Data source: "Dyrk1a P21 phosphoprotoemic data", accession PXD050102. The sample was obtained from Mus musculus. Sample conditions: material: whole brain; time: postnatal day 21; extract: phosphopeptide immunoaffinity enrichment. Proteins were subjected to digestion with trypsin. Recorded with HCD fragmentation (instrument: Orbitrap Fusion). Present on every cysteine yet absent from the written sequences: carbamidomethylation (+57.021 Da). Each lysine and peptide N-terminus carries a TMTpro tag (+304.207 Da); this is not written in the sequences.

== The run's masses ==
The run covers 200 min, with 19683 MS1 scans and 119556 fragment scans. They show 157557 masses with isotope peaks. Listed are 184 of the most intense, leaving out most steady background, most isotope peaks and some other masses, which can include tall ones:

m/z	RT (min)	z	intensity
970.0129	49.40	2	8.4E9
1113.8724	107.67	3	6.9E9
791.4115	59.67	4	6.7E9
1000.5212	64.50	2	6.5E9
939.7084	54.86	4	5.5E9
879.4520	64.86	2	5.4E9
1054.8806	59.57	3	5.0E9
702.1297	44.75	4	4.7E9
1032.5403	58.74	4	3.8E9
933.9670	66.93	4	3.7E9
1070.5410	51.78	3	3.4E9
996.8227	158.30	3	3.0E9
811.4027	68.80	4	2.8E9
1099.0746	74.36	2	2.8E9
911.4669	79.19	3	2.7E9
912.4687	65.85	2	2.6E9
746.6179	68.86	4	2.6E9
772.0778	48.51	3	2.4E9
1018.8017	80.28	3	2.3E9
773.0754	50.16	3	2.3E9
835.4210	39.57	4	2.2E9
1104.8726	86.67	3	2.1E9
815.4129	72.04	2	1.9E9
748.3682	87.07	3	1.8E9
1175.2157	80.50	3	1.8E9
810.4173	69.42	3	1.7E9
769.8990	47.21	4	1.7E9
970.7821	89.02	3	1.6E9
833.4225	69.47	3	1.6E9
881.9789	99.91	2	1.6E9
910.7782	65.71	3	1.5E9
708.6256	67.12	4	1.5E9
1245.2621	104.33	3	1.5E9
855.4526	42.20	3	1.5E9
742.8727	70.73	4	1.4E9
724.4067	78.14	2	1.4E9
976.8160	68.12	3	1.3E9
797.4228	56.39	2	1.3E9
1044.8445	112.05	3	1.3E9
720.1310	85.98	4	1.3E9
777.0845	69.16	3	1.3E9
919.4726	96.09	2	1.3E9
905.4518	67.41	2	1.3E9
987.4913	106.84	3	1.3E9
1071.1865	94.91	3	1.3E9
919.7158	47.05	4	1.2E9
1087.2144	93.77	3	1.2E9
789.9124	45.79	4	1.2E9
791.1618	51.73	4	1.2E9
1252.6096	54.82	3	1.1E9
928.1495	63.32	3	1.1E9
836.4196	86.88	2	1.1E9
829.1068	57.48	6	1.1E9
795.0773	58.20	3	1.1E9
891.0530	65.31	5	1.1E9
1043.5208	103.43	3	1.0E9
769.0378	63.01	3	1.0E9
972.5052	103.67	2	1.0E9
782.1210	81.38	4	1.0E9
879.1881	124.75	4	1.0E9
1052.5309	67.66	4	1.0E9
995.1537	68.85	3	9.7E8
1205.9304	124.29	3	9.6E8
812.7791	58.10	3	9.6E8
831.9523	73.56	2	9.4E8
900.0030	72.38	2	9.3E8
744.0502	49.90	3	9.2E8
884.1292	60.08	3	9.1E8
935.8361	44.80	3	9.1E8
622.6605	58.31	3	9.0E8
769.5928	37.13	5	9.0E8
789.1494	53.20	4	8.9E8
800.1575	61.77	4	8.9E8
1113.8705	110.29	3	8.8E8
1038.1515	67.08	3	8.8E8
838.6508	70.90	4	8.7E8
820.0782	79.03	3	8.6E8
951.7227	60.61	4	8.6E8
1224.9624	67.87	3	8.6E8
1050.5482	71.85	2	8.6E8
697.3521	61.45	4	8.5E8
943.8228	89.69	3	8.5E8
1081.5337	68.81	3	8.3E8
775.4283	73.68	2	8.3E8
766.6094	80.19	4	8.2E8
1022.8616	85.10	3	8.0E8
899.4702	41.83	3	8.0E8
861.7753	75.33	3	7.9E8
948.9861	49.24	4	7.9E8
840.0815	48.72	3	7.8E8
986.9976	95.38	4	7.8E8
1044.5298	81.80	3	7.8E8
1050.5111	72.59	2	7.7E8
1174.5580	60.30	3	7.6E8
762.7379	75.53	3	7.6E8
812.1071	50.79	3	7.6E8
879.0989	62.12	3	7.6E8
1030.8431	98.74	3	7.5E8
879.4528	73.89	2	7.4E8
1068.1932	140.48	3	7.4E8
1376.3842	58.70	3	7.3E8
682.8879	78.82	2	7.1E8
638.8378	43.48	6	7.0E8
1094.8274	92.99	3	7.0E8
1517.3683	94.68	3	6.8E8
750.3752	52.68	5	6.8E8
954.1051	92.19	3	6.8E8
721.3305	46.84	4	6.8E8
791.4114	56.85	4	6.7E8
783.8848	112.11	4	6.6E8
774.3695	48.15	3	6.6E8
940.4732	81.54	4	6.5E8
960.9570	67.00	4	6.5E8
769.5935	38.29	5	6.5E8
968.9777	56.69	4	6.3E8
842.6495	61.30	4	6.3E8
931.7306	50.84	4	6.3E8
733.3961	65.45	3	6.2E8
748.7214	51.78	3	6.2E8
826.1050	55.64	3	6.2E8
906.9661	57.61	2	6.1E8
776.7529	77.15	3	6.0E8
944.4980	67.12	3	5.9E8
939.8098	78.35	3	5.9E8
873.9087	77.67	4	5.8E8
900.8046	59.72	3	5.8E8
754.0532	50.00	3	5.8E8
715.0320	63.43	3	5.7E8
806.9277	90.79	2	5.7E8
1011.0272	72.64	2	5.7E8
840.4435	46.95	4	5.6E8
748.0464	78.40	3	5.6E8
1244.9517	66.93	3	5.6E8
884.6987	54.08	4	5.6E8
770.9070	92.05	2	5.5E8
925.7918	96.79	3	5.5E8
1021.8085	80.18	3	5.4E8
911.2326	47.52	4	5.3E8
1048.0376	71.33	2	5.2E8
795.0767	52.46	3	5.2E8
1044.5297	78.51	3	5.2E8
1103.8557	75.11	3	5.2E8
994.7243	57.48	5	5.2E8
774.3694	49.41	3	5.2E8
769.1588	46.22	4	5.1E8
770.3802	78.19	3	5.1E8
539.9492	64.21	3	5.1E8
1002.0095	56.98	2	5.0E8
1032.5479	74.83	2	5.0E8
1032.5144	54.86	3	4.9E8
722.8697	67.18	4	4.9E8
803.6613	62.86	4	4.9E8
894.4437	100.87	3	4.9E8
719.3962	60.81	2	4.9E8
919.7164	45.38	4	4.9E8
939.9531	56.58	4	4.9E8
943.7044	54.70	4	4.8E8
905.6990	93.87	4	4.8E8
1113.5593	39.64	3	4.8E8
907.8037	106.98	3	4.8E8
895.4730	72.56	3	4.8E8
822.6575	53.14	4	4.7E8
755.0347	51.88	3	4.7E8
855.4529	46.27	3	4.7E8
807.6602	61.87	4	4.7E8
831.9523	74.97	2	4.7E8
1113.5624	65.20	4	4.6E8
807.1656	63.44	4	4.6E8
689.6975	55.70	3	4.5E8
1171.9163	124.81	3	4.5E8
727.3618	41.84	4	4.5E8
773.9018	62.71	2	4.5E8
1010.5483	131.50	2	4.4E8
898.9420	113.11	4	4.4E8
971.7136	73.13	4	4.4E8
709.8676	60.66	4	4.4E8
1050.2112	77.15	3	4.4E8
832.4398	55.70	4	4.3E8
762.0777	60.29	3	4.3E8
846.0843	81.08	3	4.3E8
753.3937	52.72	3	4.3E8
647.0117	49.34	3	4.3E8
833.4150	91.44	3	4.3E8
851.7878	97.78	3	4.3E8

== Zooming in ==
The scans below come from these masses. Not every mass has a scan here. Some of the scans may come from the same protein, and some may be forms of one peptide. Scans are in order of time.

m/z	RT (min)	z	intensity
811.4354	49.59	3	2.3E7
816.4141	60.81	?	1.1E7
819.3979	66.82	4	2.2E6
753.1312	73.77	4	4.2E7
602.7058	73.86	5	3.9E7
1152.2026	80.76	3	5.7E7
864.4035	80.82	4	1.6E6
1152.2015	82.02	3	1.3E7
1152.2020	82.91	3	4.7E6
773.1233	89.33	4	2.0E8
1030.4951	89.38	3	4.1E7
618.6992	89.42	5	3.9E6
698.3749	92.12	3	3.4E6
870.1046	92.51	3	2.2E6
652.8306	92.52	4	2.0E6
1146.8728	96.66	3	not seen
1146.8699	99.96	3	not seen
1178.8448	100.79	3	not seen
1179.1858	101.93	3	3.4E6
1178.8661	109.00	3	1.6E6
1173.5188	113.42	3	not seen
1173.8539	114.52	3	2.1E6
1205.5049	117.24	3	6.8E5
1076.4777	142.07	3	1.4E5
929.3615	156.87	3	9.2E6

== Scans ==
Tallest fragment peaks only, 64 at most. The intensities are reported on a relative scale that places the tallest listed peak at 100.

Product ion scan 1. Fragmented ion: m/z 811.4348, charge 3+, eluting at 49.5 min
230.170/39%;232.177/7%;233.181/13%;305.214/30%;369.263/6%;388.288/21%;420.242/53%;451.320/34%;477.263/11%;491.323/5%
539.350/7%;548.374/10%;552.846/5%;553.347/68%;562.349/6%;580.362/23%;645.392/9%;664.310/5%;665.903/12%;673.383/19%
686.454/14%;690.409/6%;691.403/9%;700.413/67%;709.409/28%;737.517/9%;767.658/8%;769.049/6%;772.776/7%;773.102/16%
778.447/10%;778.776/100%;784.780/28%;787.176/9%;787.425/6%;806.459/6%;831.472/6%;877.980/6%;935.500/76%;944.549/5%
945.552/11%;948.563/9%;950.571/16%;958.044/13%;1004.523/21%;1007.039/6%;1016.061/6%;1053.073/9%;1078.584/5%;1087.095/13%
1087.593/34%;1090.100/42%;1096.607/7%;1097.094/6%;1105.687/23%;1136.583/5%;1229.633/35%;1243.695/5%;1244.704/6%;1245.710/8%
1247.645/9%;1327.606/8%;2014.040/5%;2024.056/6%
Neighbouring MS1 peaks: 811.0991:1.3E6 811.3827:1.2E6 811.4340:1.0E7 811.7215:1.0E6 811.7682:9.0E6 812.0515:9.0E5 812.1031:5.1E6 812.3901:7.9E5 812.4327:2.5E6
Suggested sequence: DGPVKPQS[Phospho]PEEEK (confidence 99%)
Explained peaks: 305.214 = tag ion, 420.242 = b1, 451.320 = y1, 477.263 = b2, 553.347 = b5(2+), 562.349 = y2-H2O, 580.362 = y2, 645.392 = a4, 664.310 = y8(2+), 665.903 = b7(2+), 673.383 = b4, 686.454 = GPVK internal, 700.413 = b8-H3PO4(2+), 709.409 = y3, 778.776 = precursor-H3PO4(3+), 831.472 = y9-H3PO4(2+), 877.980 = b11-H3PO4(2+), 935.500 = y5, 958.044 = y12-H3PO4(2+), 1004.523 = y6-H3PO4, 1007.039 = y12(2+), 1105.687 = b5, 1229.633 = y8-H3PO4, 1327.606 = y8

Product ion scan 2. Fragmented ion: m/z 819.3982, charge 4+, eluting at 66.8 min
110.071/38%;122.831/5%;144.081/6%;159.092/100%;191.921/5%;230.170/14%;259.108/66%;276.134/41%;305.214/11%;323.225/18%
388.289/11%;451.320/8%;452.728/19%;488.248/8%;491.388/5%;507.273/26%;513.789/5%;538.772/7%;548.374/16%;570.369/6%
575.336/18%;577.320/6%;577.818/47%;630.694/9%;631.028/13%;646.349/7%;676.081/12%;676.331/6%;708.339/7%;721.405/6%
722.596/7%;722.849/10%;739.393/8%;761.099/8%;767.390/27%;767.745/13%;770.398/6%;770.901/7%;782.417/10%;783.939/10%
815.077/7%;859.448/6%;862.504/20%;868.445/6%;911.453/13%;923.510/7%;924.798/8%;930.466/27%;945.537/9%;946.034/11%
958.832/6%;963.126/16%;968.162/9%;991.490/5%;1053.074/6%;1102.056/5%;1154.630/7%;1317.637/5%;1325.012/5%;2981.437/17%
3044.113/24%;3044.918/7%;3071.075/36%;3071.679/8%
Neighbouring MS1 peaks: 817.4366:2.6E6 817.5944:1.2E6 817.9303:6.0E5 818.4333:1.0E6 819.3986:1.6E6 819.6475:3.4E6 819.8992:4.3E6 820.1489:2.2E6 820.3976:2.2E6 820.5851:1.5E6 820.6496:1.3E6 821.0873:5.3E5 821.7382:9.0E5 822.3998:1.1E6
Suggested sequence: SDPYHATTGPLS[Phospho]PSKDCGS[Phospho]PK (confidence 40%); alternatively SDPYHATTGPLS[Phospho]PS[Phospho]KDCGSPK (confidence 15%); alternatively SDPYHATTGPLSPS[Phospho]KDCGS[Phospho]PK (confidence 15%); alternatively SDPYHATT[Phospho]GPLS[Phospho]PSKDCGSPK (confidence 10%)
Too few site-determining ions to place the modification firmly.
Explained peaks for the first candidate: 110.071 = immonium H, 305.214 = tag ion, 451.320 = y1, 452.728 = b5(2+), 488.248 = b6(2+), 507.273 = b2, 538.772 = b7(2+), 548.374 = y2, 739.393 = a4, 767.390 = b4

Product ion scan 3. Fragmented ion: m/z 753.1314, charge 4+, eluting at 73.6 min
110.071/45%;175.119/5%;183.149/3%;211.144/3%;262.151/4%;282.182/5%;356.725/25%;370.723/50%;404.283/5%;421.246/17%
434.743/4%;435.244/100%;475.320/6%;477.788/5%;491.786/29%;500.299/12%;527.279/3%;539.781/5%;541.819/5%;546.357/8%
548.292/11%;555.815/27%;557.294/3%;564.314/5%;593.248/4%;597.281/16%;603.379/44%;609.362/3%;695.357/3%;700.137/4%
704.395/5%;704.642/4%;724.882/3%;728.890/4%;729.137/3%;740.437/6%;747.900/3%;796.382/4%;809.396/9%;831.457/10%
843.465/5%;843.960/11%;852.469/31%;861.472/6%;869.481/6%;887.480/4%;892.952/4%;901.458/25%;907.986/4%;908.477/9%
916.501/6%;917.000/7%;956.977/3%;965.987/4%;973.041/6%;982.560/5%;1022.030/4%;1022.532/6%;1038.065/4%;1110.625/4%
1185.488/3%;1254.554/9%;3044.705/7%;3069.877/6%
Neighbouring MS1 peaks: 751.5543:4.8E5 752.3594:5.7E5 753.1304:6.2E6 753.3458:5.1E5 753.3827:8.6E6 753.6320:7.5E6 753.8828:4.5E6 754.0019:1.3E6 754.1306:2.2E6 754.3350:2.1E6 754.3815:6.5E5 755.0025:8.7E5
Suggested sequence: VAAGHELQPLAIVDQRPSS[Phospho]RAS[Phospho]SR (confidence 35%); alternatively VAAGHELQPLAIVDQRPS[Phospho]SRAS[Phospho]SR (confidence 30%); alternatively VAAGHELQPLAIVDQRPS[Phospho]S[Phospho]RASSR (confidence 25%)
Too few site-determining ions to place the modification firmly.
Explained peaks for the first candidate: 110.071 = immonium H, 175.119 = y1, 183.149 = PL-CO internal, 211.144 = PL internal, 262.151 = y2, 282.182 = PLA internal, 370.723 = b5(2+), 404.283 = b1, 435.244 = b6(2+), 475.320 = b2, 491.786 = b7(2+), 546.357 = b3, 555.815 = b8(2+), 597.281 = y10-H3PO4(2+), 603.379 = b4, 609.362 = PLAIVD internal, 740.437 = b5, 796.382 = y14-H3PO4(2+), 869.481 = b6, 901.458 = y16-H3PO4(2+), 982.560 = b7, 1022.030 = y18-H3PO4(2+), 1022.532 = y18-H3PO4(2+) iso1, 1110.625 = b8

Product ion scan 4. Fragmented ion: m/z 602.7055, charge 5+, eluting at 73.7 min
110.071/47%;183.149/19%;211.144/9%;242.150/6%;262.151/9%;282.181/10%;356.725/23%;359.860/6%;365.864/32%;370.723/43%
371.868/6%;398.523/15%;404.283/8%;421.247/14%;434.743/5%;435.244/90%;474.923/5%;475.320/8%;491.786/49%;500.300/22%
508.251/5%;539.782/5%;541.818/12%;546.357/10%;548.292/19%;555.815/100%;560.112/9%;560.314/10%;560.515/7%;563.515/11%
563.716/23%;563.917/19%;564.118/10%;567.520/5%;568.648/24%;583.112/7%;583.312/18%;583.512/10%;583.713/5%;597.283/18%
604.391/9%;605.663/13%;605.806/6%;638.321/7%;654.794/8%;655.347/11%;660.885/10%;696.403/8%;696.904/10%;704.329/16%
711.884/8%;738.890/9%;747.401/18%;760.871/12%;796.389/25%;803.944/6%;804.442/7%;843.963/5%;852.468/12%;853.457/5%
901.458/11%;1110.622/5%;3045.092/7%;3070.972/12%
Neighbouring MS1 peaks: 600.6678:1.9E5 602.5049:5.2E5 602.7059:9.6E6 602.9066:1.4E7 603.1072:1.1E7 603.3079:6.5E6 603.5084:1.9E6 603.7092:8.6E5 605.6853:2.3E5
Suggested sequence: VAAGHELQPLAIVDQRPSS[Phospho]RAS[Phospho]SR (confidence 35%); alternatively VAAGHELQPLAIVDQRPS[Phospho]SRAS[Phospho]SR (confidence 30%); alternatively VAAGHELQPLAIVDQRPS[Phospho]S[Phospho]RASSR (confidence 20%)
Too few site-determining ions to place the modification firmly.
Explained peaks for the first candidate: 110.071 = immonium H, 183.149 = PL-CO internal, 211.144 = PL internal, 242.150 = LQ internal, 262.151 = y2, 282.181 = PLA internal, 370.723 = b5(2+), 404.283 = b1, 435.244 = b6(2+), 475.320 = b2, 491.786 = b7(2+), 508.251 = HELQ internal, 546.357 = b3, 555.815 = b8(2+), 563.917 = y14(3+), 583.112 = precursor-H3PO4(5+), 583.312 = precursor-H3PO4(5+) iso1, 583.512 = precursor-H3PO4(5+) iso2, 583.713 = precursor-H3PO4(5+) iso3, 597.283 = y10-H3PO4(2+), 654.794 = y11-H3PO4(2+), 660.885 = b10(2+), 696.403 = b11(2+), 696.904 = b11(2+) iso1, 704.329 = y12-H3PO4(2+), 760.871 = y13-H3PO4(2+), 796.389 = y14-H3PO4(2+), 901.458 = y16-H3PO4(2+), 1110.622 = b8

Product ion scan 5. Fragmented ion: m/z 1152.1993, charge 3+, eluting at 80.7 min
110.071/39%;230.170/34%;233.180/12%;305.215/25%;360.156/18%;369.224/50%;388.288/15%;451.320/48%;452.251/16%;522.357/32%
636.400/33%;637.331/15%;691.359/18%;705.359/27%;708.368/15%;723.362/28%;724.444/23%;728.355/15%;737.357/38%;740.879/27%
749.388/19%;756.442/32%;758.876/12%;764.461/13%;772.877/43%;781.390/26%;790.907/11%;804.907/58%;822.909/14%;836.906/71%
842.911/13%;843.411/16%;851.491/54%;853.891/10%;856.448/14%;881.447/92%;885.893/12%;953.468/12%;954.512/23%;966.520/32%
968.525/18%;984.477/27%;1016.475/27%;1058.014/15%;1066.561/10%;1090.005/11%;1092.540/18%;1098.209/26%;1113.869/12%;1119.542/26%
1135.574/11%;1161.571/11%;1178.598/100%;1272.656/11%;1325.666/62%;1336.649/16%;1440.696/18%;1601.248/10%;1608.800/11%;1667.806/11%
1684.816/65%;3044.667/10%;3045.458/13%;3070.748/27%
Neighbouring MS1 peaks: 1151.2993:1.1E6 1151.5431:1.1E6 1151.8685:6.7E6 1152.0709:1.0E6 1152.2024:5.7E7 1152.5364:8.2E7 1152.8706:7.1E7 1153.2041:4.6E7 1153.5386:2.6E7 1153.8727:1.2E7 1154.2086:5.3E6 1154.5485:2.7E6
Suggested sequence: M[Oxidation]GQAGSTISNS[Phospho]HAQPFDFPDDSQNAK (confidence 50%); alternatively M[Oxidation]GQAGSTIS[Phospho]NSHAQPFDFPDDSQNAK (confidence 45%)
Too few site-determining ions to place the modification firmly.
Explained peaks for the first candidate: 110.071 = immonium H, 305.215 = tag ion, 360.156 = PFD internal, 451.320 = y1, 452.251 = b1, 522.357 = y2, 636.400 = y3, 637.331 = b3, 708.368 = b4, 737.357 = b12-H3PO4(2+), 764.461 = y4, 772.877 = b13-H3PO4(2+), 836.906 = b14-H3PO4(2+), 842.911 = y12(2+), 843.411 = y12(2+) iso1, 851.491 = y5, 885.893 = b14(2+), 953.468 = b7, 966.520 = y6, 1016.475 = b17-H3PO4(2+), 1066.561 = b8, 1090.005 = b18-H3PO4(2+), 1119.542 = precursor-H3PO4(3+), 1135.574 = b9-H2O, 1161.571 = y8-NH3, 1178.598 = y8, 1325.666 = y9, 1336.649 = b11-H3PO4, 1440.696 = y10, 1684.816 = y12

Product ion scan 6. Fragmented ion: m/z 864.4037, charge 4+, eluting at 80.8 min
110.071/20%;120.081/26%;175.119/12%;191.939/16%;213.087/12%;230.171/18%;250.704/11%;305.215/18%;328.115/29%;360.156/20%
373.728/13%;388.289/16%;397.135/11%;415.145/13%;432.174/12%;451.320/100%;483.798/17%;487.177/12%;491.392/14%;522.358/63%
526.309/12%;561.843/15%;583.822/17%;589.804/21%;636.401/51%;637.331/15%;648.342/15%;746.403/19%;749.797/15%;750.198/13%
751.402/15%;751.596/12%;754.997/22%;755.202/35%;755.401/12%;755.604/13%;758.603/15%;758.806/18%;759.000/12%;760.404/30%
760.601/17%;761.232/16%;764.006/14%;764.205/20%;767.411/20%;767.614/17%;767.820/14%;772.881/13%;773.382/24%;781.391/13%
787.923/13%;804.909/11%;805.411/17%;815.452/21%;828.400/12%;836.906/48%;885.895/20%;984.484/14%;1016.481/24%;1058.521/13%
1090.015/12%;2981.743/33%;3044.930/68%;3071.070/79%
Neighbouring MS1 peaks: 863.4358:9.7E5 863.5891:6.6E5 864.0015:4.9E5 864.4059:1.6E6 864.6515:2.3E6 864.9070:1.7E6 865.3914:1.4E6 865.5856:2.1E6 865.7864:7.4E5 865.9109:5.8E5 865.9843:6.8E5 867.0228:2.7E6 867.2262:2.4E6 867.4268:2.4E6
Suggested sequence: M[Oxidation]GQAGS[Phospho]TISNSHAQPFDFPDDSQNAK (confidence 55%); alternatively M[Oxidation]GQAGST[Phospho]ISNSHAQPFDFPDDSQNAK (confidence 15%); alternatively M[Oxidation]GQAGSTIS[Phospho]NSHAQPFDFPDDSQNAK (confidence 10%); alternatively M[Oxidation]GQAGSTISNS[Phospho]HAQPFDFPDDSQNAK (confidence 10%)
Too few site-determining ions to place the modification firmly.
Explained peaks for the first candidate: 110.071 = immonium H, 120.081 = immonium F, 305.215 = tag ion, 328.115 = PDD internal, 360.156 = PFD internal, 415.145 = PDDS internal, 451.320 = y1, 522.358 = y2, 589.804 = y8(2+), 636.401 = y3, 637.331 = b3, 751.596 = y25(4+), 772.881 = b13-H3PO4(2+), 773.382 = b13-H3PO4(2+) iso1, 836.906 = b14-H3PO4(2+), 885.895 = b14(2+), 1016.481 = b17-H3PO4(2+), 1090.015 = b18-H3PO4(2+)

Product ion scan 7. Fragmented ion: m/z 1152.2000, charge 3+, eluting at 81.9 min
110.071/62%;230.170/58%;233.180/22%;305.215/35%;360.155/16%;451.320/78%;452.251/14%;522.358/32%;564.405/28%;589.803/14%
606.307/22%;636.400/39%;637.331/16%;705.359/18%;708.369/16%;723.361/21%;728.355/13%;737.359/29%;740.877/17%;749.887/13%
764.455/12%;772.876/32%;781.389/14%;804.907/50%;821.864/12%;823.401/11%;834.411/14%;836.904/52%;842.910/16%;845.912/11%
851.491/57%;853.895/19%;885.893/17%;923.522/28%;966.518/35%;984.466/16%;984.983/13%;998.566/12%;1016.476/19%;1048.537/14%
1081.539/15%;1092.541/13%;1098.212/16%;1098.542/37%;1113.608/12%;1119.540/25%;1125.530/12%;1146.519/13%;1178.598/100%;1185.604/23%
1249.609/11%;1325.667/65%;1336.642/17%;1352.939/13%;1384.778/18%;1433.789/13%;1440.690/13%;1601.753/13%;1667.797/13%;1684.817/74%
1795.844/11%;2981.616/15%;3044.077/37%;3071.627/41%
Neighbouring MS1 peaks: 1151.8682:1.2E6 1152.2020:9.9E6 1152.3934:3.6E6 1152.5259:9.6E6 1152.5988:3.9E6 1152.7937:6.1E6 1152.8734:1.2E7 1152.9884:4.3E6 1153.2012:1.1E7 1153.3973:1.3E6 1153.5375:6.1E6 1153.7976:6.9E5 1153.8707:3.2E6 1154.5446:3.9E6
Suggested sequence: M[Oxidation]GQAGS[Phospho]TISNSHAQPFDFPDDSQNAK (confidence 85%); alternatively M[Oxidation]GQAGST[Phospho]ISNSHAQPFDFPDDSQNAK (confidence 15%)
Too few site-determining ions to place the modification firmly.
Explained peaks for the first candidate: 110.071 = immonium H, 305.215 = tag ion, 360.155 = PFD internal, 451.320 = y1, 452.251 = b1, 522.358 = y2, 589.803 = y8(2+), 636.400 = y3, 637.331 = b3, 708.369 = b4, 737.359 = b12-H3PO4(2+), 764.455 = y4, 772.876 = b13-H3PO4(2+), 821.864 = b13(2+), 834.411 = b6-H3PO4, 836.904 = b14-H3PO4(2+), 842.910 = y12(2+), 851.491 = y5, 885.893 = b14(2+), 966.518 = y6, 1016.476 = b17-H3PO4(2+), 1048.537 = b8-H3PO4, 1081.539 = y7, 1119.540 = precursor-H3PO4(3+), 1146.519 = b8, 1178.598 = y8, 1249.609 = b10-H3PO4, 1325.667 = y9, 1336.642 = b11-H3PO4, 1440.690 = y10, 1667.797 = y12-NH3, 1684.817 = y12, 1795.844 = y13-NH3

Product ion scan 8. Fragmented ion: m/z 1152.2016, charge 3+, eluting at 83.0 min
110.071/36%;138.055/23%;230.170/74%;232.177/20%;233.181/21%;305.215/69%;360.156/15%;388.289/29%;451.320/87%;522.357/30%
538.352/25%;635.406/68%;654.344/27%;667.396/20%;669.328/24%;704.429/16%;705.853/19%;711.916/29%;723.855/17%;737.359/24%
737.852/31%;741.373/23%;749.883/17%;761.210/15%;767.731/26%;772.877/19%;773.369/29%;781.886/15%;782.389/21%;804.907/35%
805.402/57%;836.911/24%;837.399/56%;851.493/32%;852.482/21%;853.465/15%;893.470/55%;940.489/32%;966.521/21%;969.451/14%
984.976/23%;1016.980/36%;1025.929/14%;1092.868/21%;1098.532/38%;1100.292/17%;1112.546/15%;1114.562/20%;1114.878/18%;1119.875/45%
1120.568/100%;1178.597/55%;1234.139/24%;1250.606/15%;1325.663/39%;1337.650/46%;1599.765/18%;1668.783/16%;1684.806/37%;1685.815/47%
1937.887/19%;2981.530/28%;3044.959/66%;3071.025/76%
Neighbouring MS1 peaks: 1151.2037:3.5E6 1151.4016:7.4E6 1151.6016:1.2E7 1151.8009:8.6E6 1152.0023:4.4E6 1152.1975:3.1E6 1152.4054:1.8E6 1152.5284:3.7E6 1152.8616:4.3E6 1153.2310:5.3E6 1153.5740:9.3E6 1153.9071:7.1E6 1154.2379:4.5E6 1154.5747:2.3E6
Same precursor as scan 7. Shared peaks include that scan's y1, y2, y5, y6, y8, y9 and y12.
Suggested sequence: M[Oxidation]GQAGS[Phospho]TISNSHAQPFDFPDDSQNAK (confidence 60%); alternatively M[Oxidation]GQAGST[Phospho]ISNSHAQPFDFPDDSQNAK (confidence 15%); alternatively M[Oxidation]GQAGSTISNS[Phospho]HAQPFDFPDDSQNAK (confidence 5%); alternatively M[Oxidation]GQAGSTIS[Phospho]NSHAQPFDFPDDSQNAK (confidence 5%)
Too few site-determining ions to place the modification firmly.
Explained peaks for the first candidate: 110.071 = immonium H, 305.215 = tag ion, 360.156 = PFD internal, 451.320 = y1, 522.357 = y2, 737.359 = b12-H3PO4(2+), 772.877 = b13-H3PO4(2+), 836.911 = b14-H3PO4(2+), 851.493 = y5, 966.521 = y6, 1178.597 = y8, 1325.663 = y9, 1684.806 = y12, 1685.815 = y12 iso1

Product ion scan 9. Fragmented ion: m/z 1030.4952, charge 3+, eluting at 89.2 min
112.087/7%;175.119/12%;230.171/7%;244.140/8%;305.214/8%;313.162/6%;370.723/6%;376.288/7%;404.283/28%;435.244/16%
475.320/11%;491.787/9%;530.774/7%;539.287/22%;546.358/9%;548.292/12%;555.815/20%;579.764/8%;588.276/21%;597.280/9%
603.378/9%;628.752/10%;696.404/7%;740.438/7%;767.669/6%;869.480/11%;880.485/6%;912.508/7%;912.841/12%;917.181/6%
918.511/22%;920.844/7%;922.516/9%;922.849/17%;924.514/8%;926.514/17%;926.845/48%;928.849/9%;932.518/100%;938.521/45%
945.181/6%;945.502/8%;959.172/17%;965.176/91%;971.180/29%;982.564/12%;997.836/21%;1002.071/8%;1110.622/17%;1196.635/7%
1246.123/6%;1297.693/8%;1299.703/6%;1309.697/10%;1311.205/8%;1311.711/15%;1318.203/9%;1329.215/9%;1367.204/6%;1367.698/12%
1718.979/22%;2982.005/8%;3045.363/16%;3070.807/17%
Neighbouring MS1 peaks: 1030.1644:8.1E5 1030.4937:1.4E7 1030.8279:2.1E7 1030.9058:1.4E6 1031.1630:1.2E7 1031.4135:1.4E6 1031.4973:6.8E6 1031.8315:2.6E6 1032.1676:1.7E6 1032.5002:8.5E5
Suggested sequence: VAAGHELQPLAIVDQRPSS[Phospho]RAS[Phospho]S[Phospho]R (confidence 35%); alternatively VAAGHELQPLAIVDQRPS[Phospho]SRAS[Phospho]S[Phospho]R (confidence 30%); alternatively VAAGHELQPLAIVDQRPS[Phospho]S[Phospho]RASS[Phospho]R (confidence 25%); alternatively VAAGHELQPLAIVDQRPS[Phospho]S[Phospho]RAS[Phospho]SR (confidence 5%)
Too few site-determining ions to place the modification firmly.
Explained peaks for the first candidate: 112.087 = immonium R-NH3, 175.119 = y1, 244.140 = y2-H3PO4, 305.214 = tag ion, 370.723 = b5(2+), 376.288 = a1, 404.283 = b1, 435.244 = b6(2+), 475.320 = b2, 491.787 = b7(2+), 546.358 = b3, 555.815 = b8(2+), 603.378 = b4, 696.404 = b11(2+), 740.438 = b5, 869.480 = b6, 982.564 = b7, 997.836 = precursor-H3PO4(3+), 1002.071 = b16(2+), 1110.622 = b8, 1718.979 = b14

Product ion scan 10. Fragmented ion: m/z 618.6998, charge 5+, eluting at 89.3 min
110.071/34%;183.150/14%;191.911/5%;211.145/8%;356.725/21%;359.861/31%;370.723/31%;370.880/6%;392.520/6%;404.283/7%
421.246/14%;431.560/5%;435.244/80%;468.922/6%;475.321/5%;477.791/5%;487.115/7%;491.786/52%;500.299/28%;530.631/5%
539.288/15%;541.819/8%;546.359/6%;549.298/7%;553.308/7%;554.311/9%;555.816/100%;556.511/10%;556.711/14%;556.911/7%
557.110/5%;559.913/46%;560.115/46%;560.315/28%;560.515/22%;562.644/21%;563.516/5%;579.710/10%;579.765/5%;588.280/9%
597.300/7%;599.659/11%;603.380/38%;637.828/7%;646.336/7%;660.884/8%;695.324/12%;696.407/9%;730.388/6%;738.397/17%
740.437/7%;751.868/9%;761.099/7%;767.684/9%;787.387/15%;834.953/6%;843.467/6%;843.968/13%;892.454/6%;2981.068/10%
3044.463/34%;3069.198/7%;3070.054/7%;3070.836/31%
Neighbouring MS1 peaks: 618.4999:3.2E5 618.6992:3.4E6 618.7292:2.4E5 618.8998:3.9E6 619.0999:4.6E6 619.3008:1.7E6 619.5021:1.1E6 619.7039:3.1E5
Suggested sequence: VAAGHELQPLAIVDQRPSS[Phospho]RAS[Phospho]S[Phospho]R (confidence 25%); alternatively VAAGHELQPLAIVDQRPS[Phospho]SRAS[Phospho]S[Phospho]R (confidence 20%); alternatively VAAGHELQPLAIVDQRPS[Phospho]S[Phospho]RAS[Phospho]SR (confidence 20%); alternatively VAAGHELQPLAIVDQRPS[Phospho]S[Phospho]RASS[Phospho]R (confidence 15%)
Too few site-determining ions to place the modification firmly.
Explained peaks for the first candidate: 110.071 = immonium H, 370.723 = b5(2+), 404.283 = b1, 435.244 = b6(2+), 475.321 = b2, 491.786 = b7(2+), 546.359 = b3, 555.816 = b8(2+), 603.380 = b4, 660.884 = b10(2+), 696.407 = b11(2+), 740.437 = b5

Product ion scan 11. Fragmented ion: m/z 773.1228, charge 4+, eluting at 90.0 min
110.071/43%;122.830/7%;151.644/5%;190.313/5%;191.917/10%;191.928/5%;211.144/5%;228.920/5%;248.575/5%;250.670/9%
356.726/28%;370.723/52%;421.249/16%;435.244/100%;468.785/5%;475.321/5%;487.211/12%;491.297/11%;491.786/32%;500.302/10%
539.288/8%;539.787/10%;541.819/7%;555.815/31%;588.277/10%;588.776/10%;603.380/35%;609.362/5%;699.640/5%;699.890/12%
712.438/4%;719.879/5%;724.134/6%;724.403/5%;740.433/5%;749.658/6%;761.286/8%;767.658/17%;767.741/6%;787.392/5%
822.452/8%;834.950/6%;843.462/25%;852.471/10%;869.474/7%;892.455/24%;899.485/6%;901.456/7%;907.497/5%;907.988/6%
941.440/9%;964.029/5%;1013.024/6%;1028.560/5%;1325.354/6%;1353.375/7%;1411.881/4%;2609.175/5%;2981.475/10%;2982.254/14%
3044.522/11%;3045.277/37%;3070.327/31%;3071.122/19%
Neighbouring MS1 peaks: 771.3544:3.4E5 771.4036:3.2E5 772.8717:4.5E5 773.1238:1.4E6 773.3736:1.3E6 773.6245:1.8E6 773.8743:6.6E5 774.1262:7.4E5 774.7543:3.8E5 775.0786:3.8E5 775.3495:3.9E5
Suggested sequence: VAAGHELQPLAIVDQRPS[Phospho]S[Phospho]RAS[Phospho]SR (confidence 20%); alternatively VAAGHELQPLAIVDQRPSS[Phospho]RAS[Phospho]S[Phospho]R (confidence 20%); alternatively VAAGHELQPLAIVDQRPS[Phospho]SRAS[Phospho]S[Phospho]R (confidence 20%); alternatively VAAGHELQPLAIVDQRPS[Phospho]S[Phospho]RASS[Phospho]R (confidence 15%)
Too few site-determining ions to place the modification firmly.
Explained peaks for the first candidate: 110.071 = immonium H, 370.723 = b5(2+), 435.244 = b6(2+), 475.321 = b2, 491.786 = b7(2+), 555.815 = b8(2+), 603.380 = b4, 609.362 = PLAIVD internal, 712.438 = a5, 740.433 = b5, 869.474 = b6, 941.440 = y16-H3PO4(2+)

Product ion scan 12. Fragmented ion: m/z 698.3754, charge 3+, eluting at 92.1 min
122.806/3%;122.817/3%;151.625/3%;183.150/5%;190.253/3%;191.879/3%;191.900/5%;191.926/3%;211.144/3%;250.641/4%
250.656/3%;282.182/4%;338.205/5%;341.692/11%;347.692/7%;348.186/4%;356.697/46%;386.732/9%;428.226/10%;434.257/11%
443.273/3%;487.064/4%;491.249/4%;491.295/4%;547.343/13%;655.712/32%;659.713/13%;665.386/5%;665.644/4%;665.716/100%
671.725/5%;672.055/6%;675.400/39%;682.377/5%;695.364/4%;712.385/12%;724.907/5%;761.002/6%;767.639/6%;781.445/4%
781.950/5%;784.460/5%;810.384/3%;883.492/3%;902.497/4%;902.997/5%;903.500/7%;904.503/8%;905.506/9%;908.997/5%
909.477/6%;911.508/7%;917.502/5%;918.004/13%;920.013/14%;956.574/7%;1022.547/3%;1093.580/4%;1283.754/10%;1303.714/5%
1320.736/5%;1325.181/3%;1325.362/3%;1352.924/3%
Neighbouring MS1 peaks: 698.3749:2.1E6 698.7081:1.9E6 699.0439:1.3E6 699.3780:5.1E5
Suggested sequence: ELQPLAIVDQRPS[Phospho]SR (confidence 45%); alternatively ELQPLAIVDQRPSS[Phospho]R (confidence 40%)
Too few site-determining ions to place the modification firmly.
Explained peaks for the first candidate: 183.150 = PL-CO internal, 211.144 = PL internal, 282.182 = PLA internal, 356.697 = y6-H3PO4(2+), 428.226 = y4-H3PO4, 434.257 = b1, 547.343 = b2, 665.716 = precursor-H3PO4(3+), 675.400 = b3, 712.385 = y6-H3PO4, 724.907 = y13-H3PO4(2+), 781.445 = y14-H3PO4(2+), 781.950 = y14-H3PO4(2+) iso1, 784.460 = b11(2+), 956.574 = b6, 1283.754 = b9, 1320.736 = y12-H3PO4

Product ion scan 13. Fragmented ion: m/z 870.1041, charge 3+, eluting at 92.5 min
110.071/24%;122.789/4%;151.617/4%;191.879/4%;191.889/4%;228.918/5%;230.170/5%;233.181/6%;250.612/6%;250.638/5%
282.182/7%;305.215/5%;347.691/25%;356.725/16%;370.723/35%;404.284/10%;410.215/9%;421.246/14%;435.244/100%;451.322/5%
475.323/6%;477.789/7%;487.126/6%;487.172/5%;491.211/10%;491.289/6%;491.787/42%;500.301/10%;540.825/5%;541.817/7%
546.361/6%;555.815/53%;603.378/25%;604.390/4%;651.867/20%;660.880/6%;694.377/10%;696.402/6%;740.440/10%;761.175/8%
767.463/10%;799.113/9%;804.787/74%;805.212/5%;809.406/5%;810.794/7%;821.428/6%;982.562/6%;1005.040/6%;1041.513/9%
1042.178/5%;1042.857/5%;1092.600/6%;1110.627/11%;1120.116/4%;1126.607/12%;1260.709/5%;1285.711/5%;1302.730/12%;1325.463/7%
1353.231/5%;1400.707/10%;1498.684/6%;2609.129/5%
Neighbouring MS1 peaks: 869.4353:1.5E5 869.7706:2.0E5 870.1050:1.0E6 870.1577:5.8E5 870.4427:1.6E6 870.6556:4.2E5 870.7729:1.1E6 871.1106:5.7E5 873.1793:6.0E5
Suggested sequence: VAAGHELQPLAIVDQRPS[Phospho]S[Phospho]R (confidence 99%)
Explained peaks: 110.071 = immonium H, 282.182 = PLA internal, 305.215 = tag ion, 370.723 = b5(2+), 404.284 = b1, 435.244 = b6(2+), 475.323 = b2, 491.787 = b7(2+), 546.361 = b3, 555.815 = b8(2+), 603.378 = b4, 660.880 = b10(2+), 696.402 = b11(2+), 740.440 = b5, 821.428 = y14-H3PO4(2+), 982.562 = b7, 1092.600 = b8-H2O, 1110.627 = b8, 1400.707 = y12-H3PO4, 1498.684 = y12

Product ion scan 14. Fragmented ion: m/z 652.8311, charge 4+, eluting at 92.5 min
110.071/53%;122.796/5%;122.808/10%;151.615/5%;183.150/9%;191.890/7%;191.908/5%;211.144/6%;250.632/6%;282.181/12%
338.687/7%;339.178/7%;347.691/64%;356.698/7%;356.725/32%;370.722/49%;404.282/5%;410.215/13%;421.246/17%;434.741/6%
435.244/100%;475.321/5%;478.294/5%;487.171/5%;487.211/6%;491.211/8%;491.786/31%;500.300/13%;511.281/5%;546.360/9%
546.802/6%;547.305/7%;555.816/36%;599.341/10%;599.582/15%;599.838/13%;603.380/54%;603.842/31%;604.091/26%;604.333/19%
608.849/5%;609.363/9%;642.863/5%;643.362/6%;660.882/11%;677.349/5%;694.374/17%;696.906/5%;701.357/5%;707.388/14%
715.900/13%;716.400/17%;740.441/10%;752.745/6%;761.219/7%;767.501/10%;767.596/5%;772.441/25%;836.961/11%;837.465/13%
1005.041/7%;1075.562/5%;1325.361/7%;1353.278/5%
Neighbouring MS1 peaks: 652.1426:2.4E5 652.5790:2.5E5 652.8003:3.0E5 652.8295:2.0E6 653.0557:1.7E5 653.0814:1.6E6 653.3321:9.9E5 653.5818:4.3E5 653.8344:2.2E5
The same neutral mass as scan 13, at another charge and at about the same time. Recurring here: scan 13's b3, b4, b5, b5(2+), b6(2+), b7(2+), b8(2+) and b10(2+).
Suggested sequence: VAAGHELQPLAIVDQRPS[Phospho]S[Phospho]R (confidence 99%)
Explained peaks: 110.071 = immonium H, 183.150 = PL-CO internal, 211.144 = PL internal, 282.181 = PLA internal, 370.722 = b5(2+), 404.282 = b1, 435.244 = b6(2+), 475.321 = b2, 491.786 = b7(2+), 546.360 = b3, 546.802 = b8-H2O(2+), 547.305 = b8-NH3(2+), 555.816 = b8(2+), 603.380 = b4, 604.333 = b9(2+), 609.363 = PLAIVD internal, 660.882 = b10(2+), 740.441 = b5

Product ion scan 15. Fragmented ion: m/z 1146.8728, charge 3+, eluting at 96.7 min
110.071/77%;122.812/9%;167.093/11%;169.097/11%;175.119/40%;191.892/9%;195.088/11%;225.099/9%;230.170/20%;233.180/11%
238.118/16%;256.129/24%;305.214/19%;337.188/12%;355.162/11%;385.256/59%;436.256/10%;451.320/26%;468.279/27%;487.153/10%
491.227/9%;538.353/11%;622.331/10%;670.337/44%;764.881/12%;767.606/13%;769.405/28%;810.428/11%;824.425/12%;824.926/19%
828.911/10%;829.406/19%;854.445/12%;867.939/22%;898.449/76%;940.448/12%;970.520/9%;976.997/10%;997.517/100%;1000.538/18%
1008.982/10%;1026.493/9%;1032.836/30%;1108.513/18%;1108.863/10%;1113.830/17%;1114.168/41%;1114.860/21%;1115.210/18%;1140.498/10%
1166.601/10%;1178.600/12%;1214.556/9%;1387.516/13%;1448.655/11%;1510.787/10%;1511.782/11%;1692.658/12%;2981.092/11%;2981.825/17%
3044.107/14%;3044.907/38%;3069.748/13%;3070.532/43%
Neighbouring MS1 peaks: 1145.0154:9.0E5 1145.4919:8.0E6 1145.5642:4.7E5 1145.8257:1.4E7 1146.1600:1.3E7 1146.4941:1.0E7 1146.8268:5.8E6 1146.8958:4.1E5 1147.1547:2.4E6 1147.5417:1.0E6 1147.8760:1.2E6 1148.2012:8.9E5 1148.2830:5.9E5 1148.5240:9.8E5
Suggested sequence: MGQAGS[Phospho]TISNSHAQPFDFPDDSQNAK (confidence 45%); alternatively MGQAGST[Phospho]ISNSHAQPFDFPDDSQNAK (confidence 10%)
Too few site-determining ions to place the modification firmly.
Explained peaks for the first candidate: 110.071 = immonium H, 305.214 = tag ion, 436.256 = b1, 451.320 = y1, 764.881 = b13-H3PO4(2+), 828.911 = b14-H3PO4(2+), 829.406 = b14-H3PO4(2+) iso1, 1178.600 = y8

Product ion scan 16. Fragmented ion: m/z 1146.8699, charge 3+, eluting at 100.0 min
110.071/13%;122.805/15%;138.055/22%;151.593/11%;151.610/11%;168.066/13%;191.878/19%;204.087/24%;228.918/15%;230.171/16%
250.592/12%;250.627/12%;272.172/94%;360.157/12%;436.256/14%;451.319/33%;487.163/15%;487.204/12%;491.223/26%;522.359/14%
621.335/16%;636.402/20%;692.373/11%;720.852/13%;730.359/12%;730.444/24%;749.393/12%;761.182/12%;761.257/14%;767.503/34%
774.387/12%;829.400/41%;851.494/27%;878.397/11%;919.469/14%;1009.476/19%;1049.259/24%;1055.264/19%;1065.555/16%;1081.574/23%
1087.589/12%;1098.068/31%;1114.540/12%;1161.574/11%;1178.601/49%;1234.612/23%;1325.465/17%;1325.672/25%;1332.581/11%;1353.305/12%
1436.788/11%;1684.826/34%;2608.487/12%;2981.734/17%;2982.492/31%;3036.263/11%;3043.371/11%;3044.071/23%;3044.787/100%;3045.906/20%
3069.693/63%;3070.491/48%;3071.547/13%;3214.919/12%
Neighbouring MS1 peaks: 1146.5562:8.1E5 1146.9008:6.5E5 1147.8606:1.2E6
Compared with scan 7, the neutral mass is about 15.99 Da lighter. Shared peaks include scan 7's y1, y2, y3, y5, y8, y9 and y12. Moved by the same mass: scan 7's b1 to 436.256, b3 to 621.335, b4 to 692.373.
Suggested sequence: MGQAGS[Phospho]TISNSHAQPFDFPDDSQNAK (confidence 50%); alternatively MGQAGST[Phospho]ISNSHAQPFDFPDDSQNAK (confidence 25%); alternatively MGQAGSTIS[Phospho]NSHAQPFDFPDDSQNAK (confidence 10%); alternatively MGQAGSTISNS[Phospho]HAQPFDFPDDSQNAK (confidence 10%)
Too few site-determining ions to place the modification firmly.
Explained peaks for the first candidate: 110.071 = immonium H, 360.157 = PFD internal, 436.256 = b1, 451.319 = y1, 522.359 = y2, 621.335 = b3, 636.402 = y3, 692.373 = b4, 720.852 = y10(2+), 749.393 = b5, 851.494 = y5, 919.469 = b7-H3PO4, 1161.574 = y8-NH3, 1178.601 = y8, 1325.672 = y9, 1684.826 = y12

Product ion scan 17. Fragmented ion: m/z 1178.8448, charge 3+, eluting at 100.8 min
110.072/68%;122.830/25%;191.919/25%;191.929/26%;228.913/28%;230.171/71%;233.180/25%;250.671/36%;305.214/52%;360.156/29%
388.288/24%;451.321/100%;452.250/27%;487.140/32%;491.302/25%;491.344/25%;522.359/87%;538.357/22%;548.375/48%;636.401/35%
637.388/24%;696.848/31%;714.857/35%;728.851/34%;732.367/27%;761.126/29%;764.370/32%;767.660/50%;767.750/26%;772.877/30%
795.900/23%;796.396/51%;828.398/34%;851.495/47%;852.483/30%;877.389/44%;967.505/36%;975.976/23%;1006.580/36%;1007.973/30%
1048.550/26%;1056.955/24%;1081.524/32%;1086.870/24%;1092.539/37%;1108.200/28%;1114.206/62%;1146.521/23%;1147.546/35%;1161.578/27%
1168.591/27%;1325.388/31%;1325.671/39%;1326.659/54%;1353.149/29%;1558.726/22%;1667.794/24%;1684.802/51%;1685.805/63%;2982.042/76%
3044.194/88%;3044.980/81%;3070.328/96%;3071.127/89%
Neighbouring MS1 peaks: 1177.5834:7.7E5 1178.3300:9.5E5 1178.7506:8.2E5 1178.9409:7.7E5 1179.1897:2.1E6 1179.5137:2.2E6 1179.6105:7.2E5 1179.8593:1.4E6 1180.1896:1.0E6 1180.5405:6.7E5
Compared with scan 7, this peptide measures about 79.93 Da heavier. The peaks in common include that scan's b1, b8, y1, y2, y3, y5 and y9.
Suggested sequence: M[Oxidation]GQAGS[Phospho]TISNS[Phospho]HAQPFDFPDDSQNAK (confidence 55%); alternatively M[Oxidation]GQAGST[Phospho]ISNS[Phospho]HAQPFDFPDDSQNAK (confidence 15%); alternatively M[Oxidation]GQAGS[Phospho]TIS[Phospho]NSHAQPFDFPDDSQNAK (confidence 15%)
Too few site-determining ions to place the modification firmly.
Explained peaks for the first candidate: 110.072 = immonium H, 305.214 = tag ion, 360.156 = PFD internal, 451.321 = y1, 452.250 = b1, 522.359 = y2, 636.401 = y3, 851.495 = y5, 1048.550 = b8-H3PO4, 1146.521 = b8, 1161.578 = y8-NH3, 1325.671 = y9, 1667.794 = y12-NH3

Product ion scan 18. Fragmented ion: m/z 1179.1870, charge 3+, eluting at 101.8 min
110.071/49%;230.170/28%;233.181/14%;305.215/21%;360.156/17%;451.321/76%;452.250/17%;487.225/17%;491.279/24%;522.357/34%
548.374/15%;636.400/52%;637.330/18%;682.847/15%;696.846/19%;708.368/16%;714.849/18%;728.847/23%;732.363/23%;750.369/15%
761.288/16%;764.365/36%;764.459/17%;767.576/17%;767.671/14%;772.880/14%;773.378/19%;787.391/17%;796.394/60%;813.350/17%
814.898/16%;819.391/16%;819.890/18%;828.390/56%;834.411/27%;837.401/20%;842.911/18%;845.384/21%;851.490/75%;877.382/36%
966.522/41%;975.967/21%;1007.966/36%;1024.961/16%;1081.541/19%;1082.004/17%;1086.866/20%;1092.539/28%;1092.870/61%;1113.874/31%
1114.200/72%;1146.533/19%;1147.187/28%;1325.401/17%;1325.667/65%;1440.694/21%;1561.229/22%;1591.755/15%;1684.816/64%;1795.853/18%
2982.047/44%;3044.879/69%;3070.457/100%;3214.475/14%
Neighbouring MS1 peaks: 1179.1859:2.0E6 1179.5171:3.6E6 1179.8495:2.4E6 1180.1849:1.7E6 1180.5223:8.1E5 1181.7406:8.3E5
Relative to scan 7, the neutral mass is about 80.96 Da heavier. The peaks in common include scan 7's y4, y5, y6, y7, y9, y10, y12 and y12(2+).
Suggested sequence: M[Oxidation]GQAGS[Phospho]TIS[Phospho]N[Deamidated]SHAQPFDFPDDSQNAK (confidence 85%)
Explained peaks: 110.071 = immonium H, 305.215 = tag ion, 360.156 = PFD internal, 451.321 = y1, 452.250 = b1, 522.357 = y2, 636.400 = y3, 637.330 = b3, 708.368 = b4, 764.459 = y4, 813.350 = b13-H3PO4(2+), 834.411 = b6-H3PO4, 842.911 = y12(2+), 851.490 = y5, 877.382 = b14-H3PO4(2+), 966.522 = y6, 1081.541 = y7, 1325.667 = y9, 1440.694 = y10, 1684.816 = y12, 1795.853 = y13-NH3

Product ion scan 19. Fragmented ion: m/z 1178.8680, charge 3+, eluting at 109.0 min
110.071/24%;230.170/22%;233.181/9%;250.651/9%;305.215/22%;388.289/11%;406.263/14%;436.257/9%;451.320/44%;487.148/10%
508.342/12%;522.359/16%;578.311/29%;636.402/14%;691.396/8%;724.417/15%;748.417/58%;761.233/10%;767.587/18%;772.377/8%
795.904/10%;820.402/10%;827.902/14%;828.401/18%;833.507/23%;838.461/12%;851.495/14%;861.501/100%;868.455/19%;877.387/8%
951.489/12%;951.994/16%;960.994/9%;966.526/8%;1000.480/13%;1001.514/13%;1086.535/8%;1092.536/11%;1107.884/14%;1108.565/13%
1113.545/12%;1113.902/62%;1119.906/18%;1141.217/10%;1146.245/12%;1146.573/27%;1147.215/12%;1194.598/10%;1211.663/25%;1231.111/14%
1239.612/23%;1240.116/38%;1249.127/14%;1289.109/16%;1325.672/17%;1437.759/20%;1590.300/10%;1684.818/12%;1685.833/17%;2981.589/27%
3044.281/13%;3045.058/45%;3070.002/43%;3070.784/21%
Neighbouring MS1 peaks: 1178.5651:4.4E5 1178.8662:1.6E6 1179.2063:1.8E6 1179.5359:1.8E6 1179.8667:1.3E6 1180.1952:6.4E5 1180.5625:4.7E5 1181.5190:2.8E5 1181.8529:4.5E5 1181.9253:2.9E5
Suggested sequence: M[Oxidation]GQAGS[Phospho]TISNS[Phospho]HAQPFDFPDDSQNAK (confidence 30%); alternatively M[Oxidation]GQAGS[Phospho]TIS[Phospho]NSHAQPFDFPDDSQNAK (confidence 25%); alternatively M[Oxidation]GQAGS[Phospho]T[Phospho]ISNSHAQPFDFPDDSQNAK (confidence 15%); alternatively M[Oxidation]GQAGST[Phospho]ISNS[Phospho]HAQPFDFPDDSQNAK (confidence 10%)
Too few site-determining ions to place the modification firmly.
Explained peaks for the first candidate: 110.071 = immonium H, 305.215 = tag ion, 451.320 = y1, 522.359 = y2, 636.402 = y3, 851.495 = y5, 966.526 = y6, 1325.672 = y9, 1684.818 = y12, 1685.833 = y12 iso1

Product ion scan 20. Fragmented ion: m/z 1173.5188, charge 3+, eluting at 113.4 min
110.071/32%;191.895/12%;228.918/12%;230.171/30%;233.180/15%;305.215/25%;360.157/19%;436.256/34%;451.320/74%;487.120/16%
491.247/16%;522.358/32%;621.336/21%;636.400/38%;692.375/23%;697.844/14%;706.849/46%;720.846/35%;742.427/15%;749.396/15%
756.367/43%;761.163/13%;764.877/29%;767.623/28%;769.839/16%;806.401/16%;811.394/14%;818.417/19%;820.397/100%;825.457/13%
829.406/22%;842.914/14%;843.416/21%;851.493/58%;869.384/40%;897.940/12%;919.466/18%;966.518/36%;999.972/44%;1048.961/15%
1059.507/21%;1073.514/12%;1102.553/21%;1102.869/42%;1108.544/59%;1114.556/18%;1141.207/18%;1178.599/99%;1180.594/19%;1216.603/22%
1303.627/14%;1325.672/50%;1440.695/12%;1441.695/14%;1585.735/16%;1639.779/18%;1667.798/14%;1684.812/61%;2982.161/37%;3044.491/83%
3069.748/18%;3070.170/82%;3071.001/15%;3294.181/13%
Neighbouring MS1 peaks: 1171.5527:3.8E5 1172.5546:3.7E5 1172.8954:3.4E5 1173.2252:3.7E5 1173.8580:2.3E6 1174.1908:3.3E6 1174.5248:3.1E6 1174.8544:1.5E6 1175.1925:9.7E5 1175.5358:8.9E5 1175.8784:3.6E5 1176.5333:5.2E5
Suggested sequence: MGQAGS[Phospho]TISNS[Phospho]HAQPFDFPDDSQNAK (confidence 40%); alternatively MGQAGS[Phospho]TIS[Phospho]NSHAQPFDFPDDSQNAK (confidence 35%); alternatively MGQAGST[Phospho]ISNS[Phospho]HAQPFDFPDDSQNAK (confidence 10%); alternatively MGQAGST[Phospho]IS[Phospho]NSHAQPFDFPDDSQNAK (confidence 10%)
Too few site-determining ions to place the modification firmly.
Explained peaks for the first candidate: 110.071 = immonium H, 305.215 = tag ion, 360.157 = PFD internal, 436.256 = b1, 451.320 = y1, 522.358 = y2, 621.336 = b3, 636.400 = y3, 692.375 = b4, 720.846 = y10(2+), 749.396 = b5, 818.417 = b6-H3PO4, 842.914 = y12(2+), 843.416 = y12(2+) iso1, 851.493 = y5, 897.940 = y13-H2O(2+), 919.466 = b7-H3PO4, 966.518 = y6, 1178.599 = y8, 1325.672 = y9, 1440.695 = y10, 1441.695 = y10 iso1, 1667.798 = y12-NH3, 1684.812 = y12

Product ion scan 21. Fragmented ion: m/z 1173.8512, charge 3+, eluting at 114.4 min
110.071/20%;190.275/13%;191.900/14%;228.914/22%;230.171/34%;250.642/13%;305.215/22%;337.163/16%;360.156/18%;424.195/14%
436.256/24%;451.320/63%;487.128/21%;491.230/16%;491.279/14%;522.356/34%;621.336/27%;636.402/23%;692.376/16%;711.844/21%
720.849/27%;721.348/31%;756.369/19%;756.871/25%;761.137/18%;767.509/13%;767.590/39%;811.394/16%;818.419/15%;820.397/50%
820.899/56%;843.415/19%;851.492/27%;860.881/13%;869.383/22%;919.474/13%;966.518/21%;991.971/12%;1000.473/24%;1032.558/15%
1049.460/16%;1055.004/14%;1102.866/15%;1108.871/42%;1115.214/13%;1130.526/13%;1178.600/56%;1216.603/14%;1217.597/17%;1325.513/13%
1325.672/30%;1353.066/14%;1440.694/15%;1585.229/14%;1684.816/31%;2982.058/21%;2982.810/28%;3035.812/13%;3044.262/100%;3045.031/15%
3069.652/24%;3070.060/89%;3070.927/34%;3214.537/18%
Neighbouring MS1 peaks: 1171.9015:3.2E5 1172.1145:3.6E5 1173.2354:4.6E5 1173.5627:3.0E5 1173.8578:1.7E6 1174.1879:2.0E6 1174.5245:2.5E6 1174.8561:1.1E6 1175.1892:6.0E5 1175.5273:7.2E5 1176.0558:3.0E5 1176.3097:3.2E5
Suggested sequence: MGQAGS[Phospho]TIS[Phospho]N[Deamidated]SHAQPFDFPDDSQNAK (confidence 40%); alternatively MGQAGS[Phospho]TIS[Phospho]NSHAQ[Deamidated]PFDFPDDSQNAK (confidence 25%); alternatively MGQAGS[Phospho]TISNS[Phospho]HAQPFDFPDDSQNAK with an M+1 precursor (confidence 15%)
Explained peaks for the first candidate: 110.071 = immonium H, 305.215 = tag ion, 337.163 = HAQ internal, 360.156 = PFD internal, 424.195 = SHAQ internal, 436.256 = b1, 451.320 = y1, 522.356 = y2, 621.336 = b3, 636.402 = y3, 692.376 = b4, 711.844 = y10-H2O(2+), 720.849 = y10(2+), 721.348 = y10(2+) iso1, 818.419 = b6-H3PO4, 851.492 = y5, 869.383 = b14-H3PO4(2+), 966.518 = y6, 1032.558 = b8-H3PO4, 1130.526 = b8, 1178.600 = y8, 1325.672 = y9, 1440.694 = y10, 1684.816 = y12

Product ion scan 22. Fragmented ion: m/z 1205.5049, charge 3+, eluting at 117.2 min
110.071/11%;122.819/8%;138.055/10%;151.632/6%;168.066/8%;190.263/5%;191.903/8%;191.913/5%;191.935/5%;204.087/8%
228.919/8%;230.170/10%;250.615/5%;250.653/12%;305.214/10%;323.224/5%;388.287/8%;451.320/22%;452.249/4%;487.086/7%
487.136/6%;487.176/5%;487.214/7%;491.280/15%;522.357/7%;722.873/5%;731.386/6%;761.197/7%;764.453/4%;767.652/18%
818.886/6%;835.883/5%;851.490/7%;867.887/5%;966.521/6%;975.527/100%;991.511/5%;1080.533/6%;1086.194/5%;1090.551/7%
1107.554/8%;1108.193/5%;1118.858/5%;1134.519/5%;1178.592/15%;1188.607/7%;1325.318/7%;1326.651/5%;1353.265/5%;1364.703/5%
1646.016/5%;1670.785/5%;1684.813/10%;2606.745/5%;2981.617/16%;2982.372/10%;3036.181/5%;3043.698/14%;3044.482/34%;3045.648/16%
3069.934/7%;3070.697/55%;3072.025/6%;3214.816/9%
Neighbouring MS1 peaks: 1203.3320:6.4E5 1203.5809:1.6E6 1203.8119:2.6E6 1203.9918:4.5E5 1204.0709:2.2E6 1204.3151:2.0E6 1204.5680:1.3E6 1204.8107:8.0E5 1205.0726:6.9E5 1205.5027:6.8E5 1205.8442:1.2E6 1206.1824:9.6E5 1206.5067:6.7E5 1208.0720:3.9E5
Suggested sequence: M[Oxidation]GQAGS[Phospho]TIS[Phospho]NS[Phospho]HAQPFDFPDDSQNAK (confidence 30%); alternatively M[Oxidation]GQAGS[Phospho]T[Phospho]ISNS[Phospho]HAQPFDFPDDSQNAK (confidence 20%); alternatively M[Oxidation]GQAGS[Phospho]T[Phospho]IS[Phospho]NSHAQPFDFPDDSQNAK (confidence 20%); alternatively M[Oxidation]GQAGST[Phospho]IS[Phospho]NS[Phospho]HAQPFDFPDDSQNAK (confidence 10%)
Too few site-determining ions to place the modification firmly.
Explained peaks for the first candidate: 110.071 = immonium H, 305.214 = tag ion, 451.320 = y1, 452.249 = b1, 522.357 = y2, 764.453 = y4, 851.490 = y5, 966.521 = y6, 1178.592 = y8, 1684.813 = y12

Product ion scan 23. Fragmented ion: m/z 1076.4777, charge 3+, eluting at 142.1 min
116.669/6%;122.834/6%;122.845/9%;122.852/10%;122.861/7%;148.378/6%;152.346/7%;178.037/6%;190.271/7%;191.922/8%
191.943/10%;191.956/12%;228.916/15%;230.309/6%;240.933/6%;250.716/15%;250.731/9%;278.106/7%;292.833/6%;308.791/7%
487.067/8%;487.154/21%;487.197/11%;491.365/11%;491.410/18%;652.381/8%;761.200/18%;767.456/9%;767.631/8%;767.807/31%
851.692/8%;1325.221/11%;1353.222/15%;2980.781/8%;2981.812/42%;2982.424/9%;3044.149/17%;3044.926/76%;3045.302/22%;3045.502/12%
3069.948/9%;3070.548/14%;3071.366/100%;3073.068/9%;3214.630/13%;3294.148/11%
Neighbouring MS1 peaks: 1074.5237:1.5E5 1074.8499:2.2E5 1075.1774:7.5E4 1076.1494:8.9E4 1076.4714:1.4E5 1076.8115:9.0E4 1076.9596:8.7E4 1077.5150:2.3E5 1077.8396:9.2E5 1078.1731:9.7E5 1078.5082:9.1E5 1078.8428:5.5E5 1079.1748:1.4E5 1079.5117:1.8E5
Suggested sequence: no confident match

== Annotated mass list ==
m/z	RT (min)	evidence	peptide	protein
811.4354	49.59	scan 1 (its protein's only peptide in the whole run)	DGPVKPQS[Phospho]PEEEK	Slc39a7 (rests on one peptide)
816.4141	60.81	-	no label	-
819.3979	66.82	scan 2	SDPYHATTGPLS[Phospho]PSKDCGS[Phospho]PK (only a guess)	Gja1, if the peptide is right
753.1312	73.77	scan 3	VAAGHELQPLAIVDQRPSS[Phospho]RAS[Phospho]SR (site uncertain)	Gja1
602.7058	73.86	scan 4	VAAGHELQPLAIVDQRPSS[Phospho]RAS[Phospho]SR (site uncertain)	Gja1
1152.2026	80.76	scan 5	M[Oxidation]GQAGSTISNS[Phospho]HAQPFDFPDDSQNAK (site uncertain)	Gja1
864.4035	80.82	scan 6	M[Oxidation]GQAGS[Phospho]TISNSHAQPFDFPDDSQNAK (site uncertain)	Gja1
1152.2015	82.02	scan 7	M[Oxidation]GQAGS[Phospho]TISNSHAQPFDFPDDSQNAK (site uncertain)	Gja1
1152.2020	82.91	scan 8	M[Oxidation]GQAGS[Phospho]TISNSHAQPFDFPDDSQNAK (site uncertain)	Gja1
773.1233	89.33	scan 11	VAAGHELQPLAIVDQRPS[Phospho]S[Phospho]RAS[Phospho]SR (only a guess)	Gja1, if the peptide is right
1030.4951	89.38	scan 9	VAAGHELQPLAIVDQRPSS[Phospho]RAS[Phospho]S[Phospho]R (site uncertain)	Gja1
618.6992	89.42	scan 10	VAAGHELQPLAIVDQRPSS[Phospho]RAS[Phospho]S[Phospho]R (site uncertain)	Gja1
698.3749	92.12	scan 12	ELQPLAIVDQRPS[Phospho]SR (site uncertain)	Gja1
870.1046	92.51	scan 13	VAAGHELQPLAIVDQRPS[Phospho]S[Phospho]R	Gja1
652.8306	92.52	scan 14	VAAGHELQPLAIVDQRPS[Phospho]S[Phospho]R	Gja1
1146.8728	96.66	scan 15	MGQAGS[Phospho]TISNSHAQPFDFPDDSQNAK (only a guess)	Gja1, if the peptide is right
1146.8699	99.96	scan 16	MGQAGS[Phospho]TISNSHAQPFDFPDDSQNAK (site uncertain)	Gja1
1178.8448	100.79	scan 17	M[Oxidation]GQAGS[Phospho]TISNS[Phospho]HAQPFDFPDDSQNAK (site uncertain)	Gja1
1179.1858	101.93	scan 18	M[Oxidation]GQAGS[Phospho]TIS[Phospho]N[Deamidated]SHAQPFDFPDDSQNAK	Gja1
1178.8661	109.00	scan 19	M[Oxidation]GQAGS[Phospho]TISNS[Phospho]HAQPFDFPDDSQNAK (only a guess)	Gja1, if the peptide is right
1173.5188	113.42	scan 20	MGQAGS[Phospho]TISNS[Phospho]HAQPFDFPDDSQNAK (site uncertain)	Gja1
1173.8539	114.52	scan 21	MGQAGS[Phospho]TIS[Phospho]N[Deamidated]SHAQPFDFPDDSQNAK (only a guess)	Gja1, if the peptide is right
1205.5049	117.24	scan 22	M[Oxidation]GQAGS[Phospho]TIS[Phospho]NS[Phospho]HAQPFDFPDDSQNAK (site uncertain)	Gja1
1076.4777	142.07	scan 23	no label	-
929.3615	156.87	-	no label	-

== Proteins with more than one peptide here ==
- Scans 3, 4, 5, 6, 7, 8, 9, 10, 12, 13, 14, 16, 17, 18, 20 and 22: 4 peptides of Gap junction alpha-1 protein (Gja1, P23242). These scans cover residues 320-345 and 347-370 of its 382 residues. Scans 2, 11, 15, 19 and 21 may belong here too.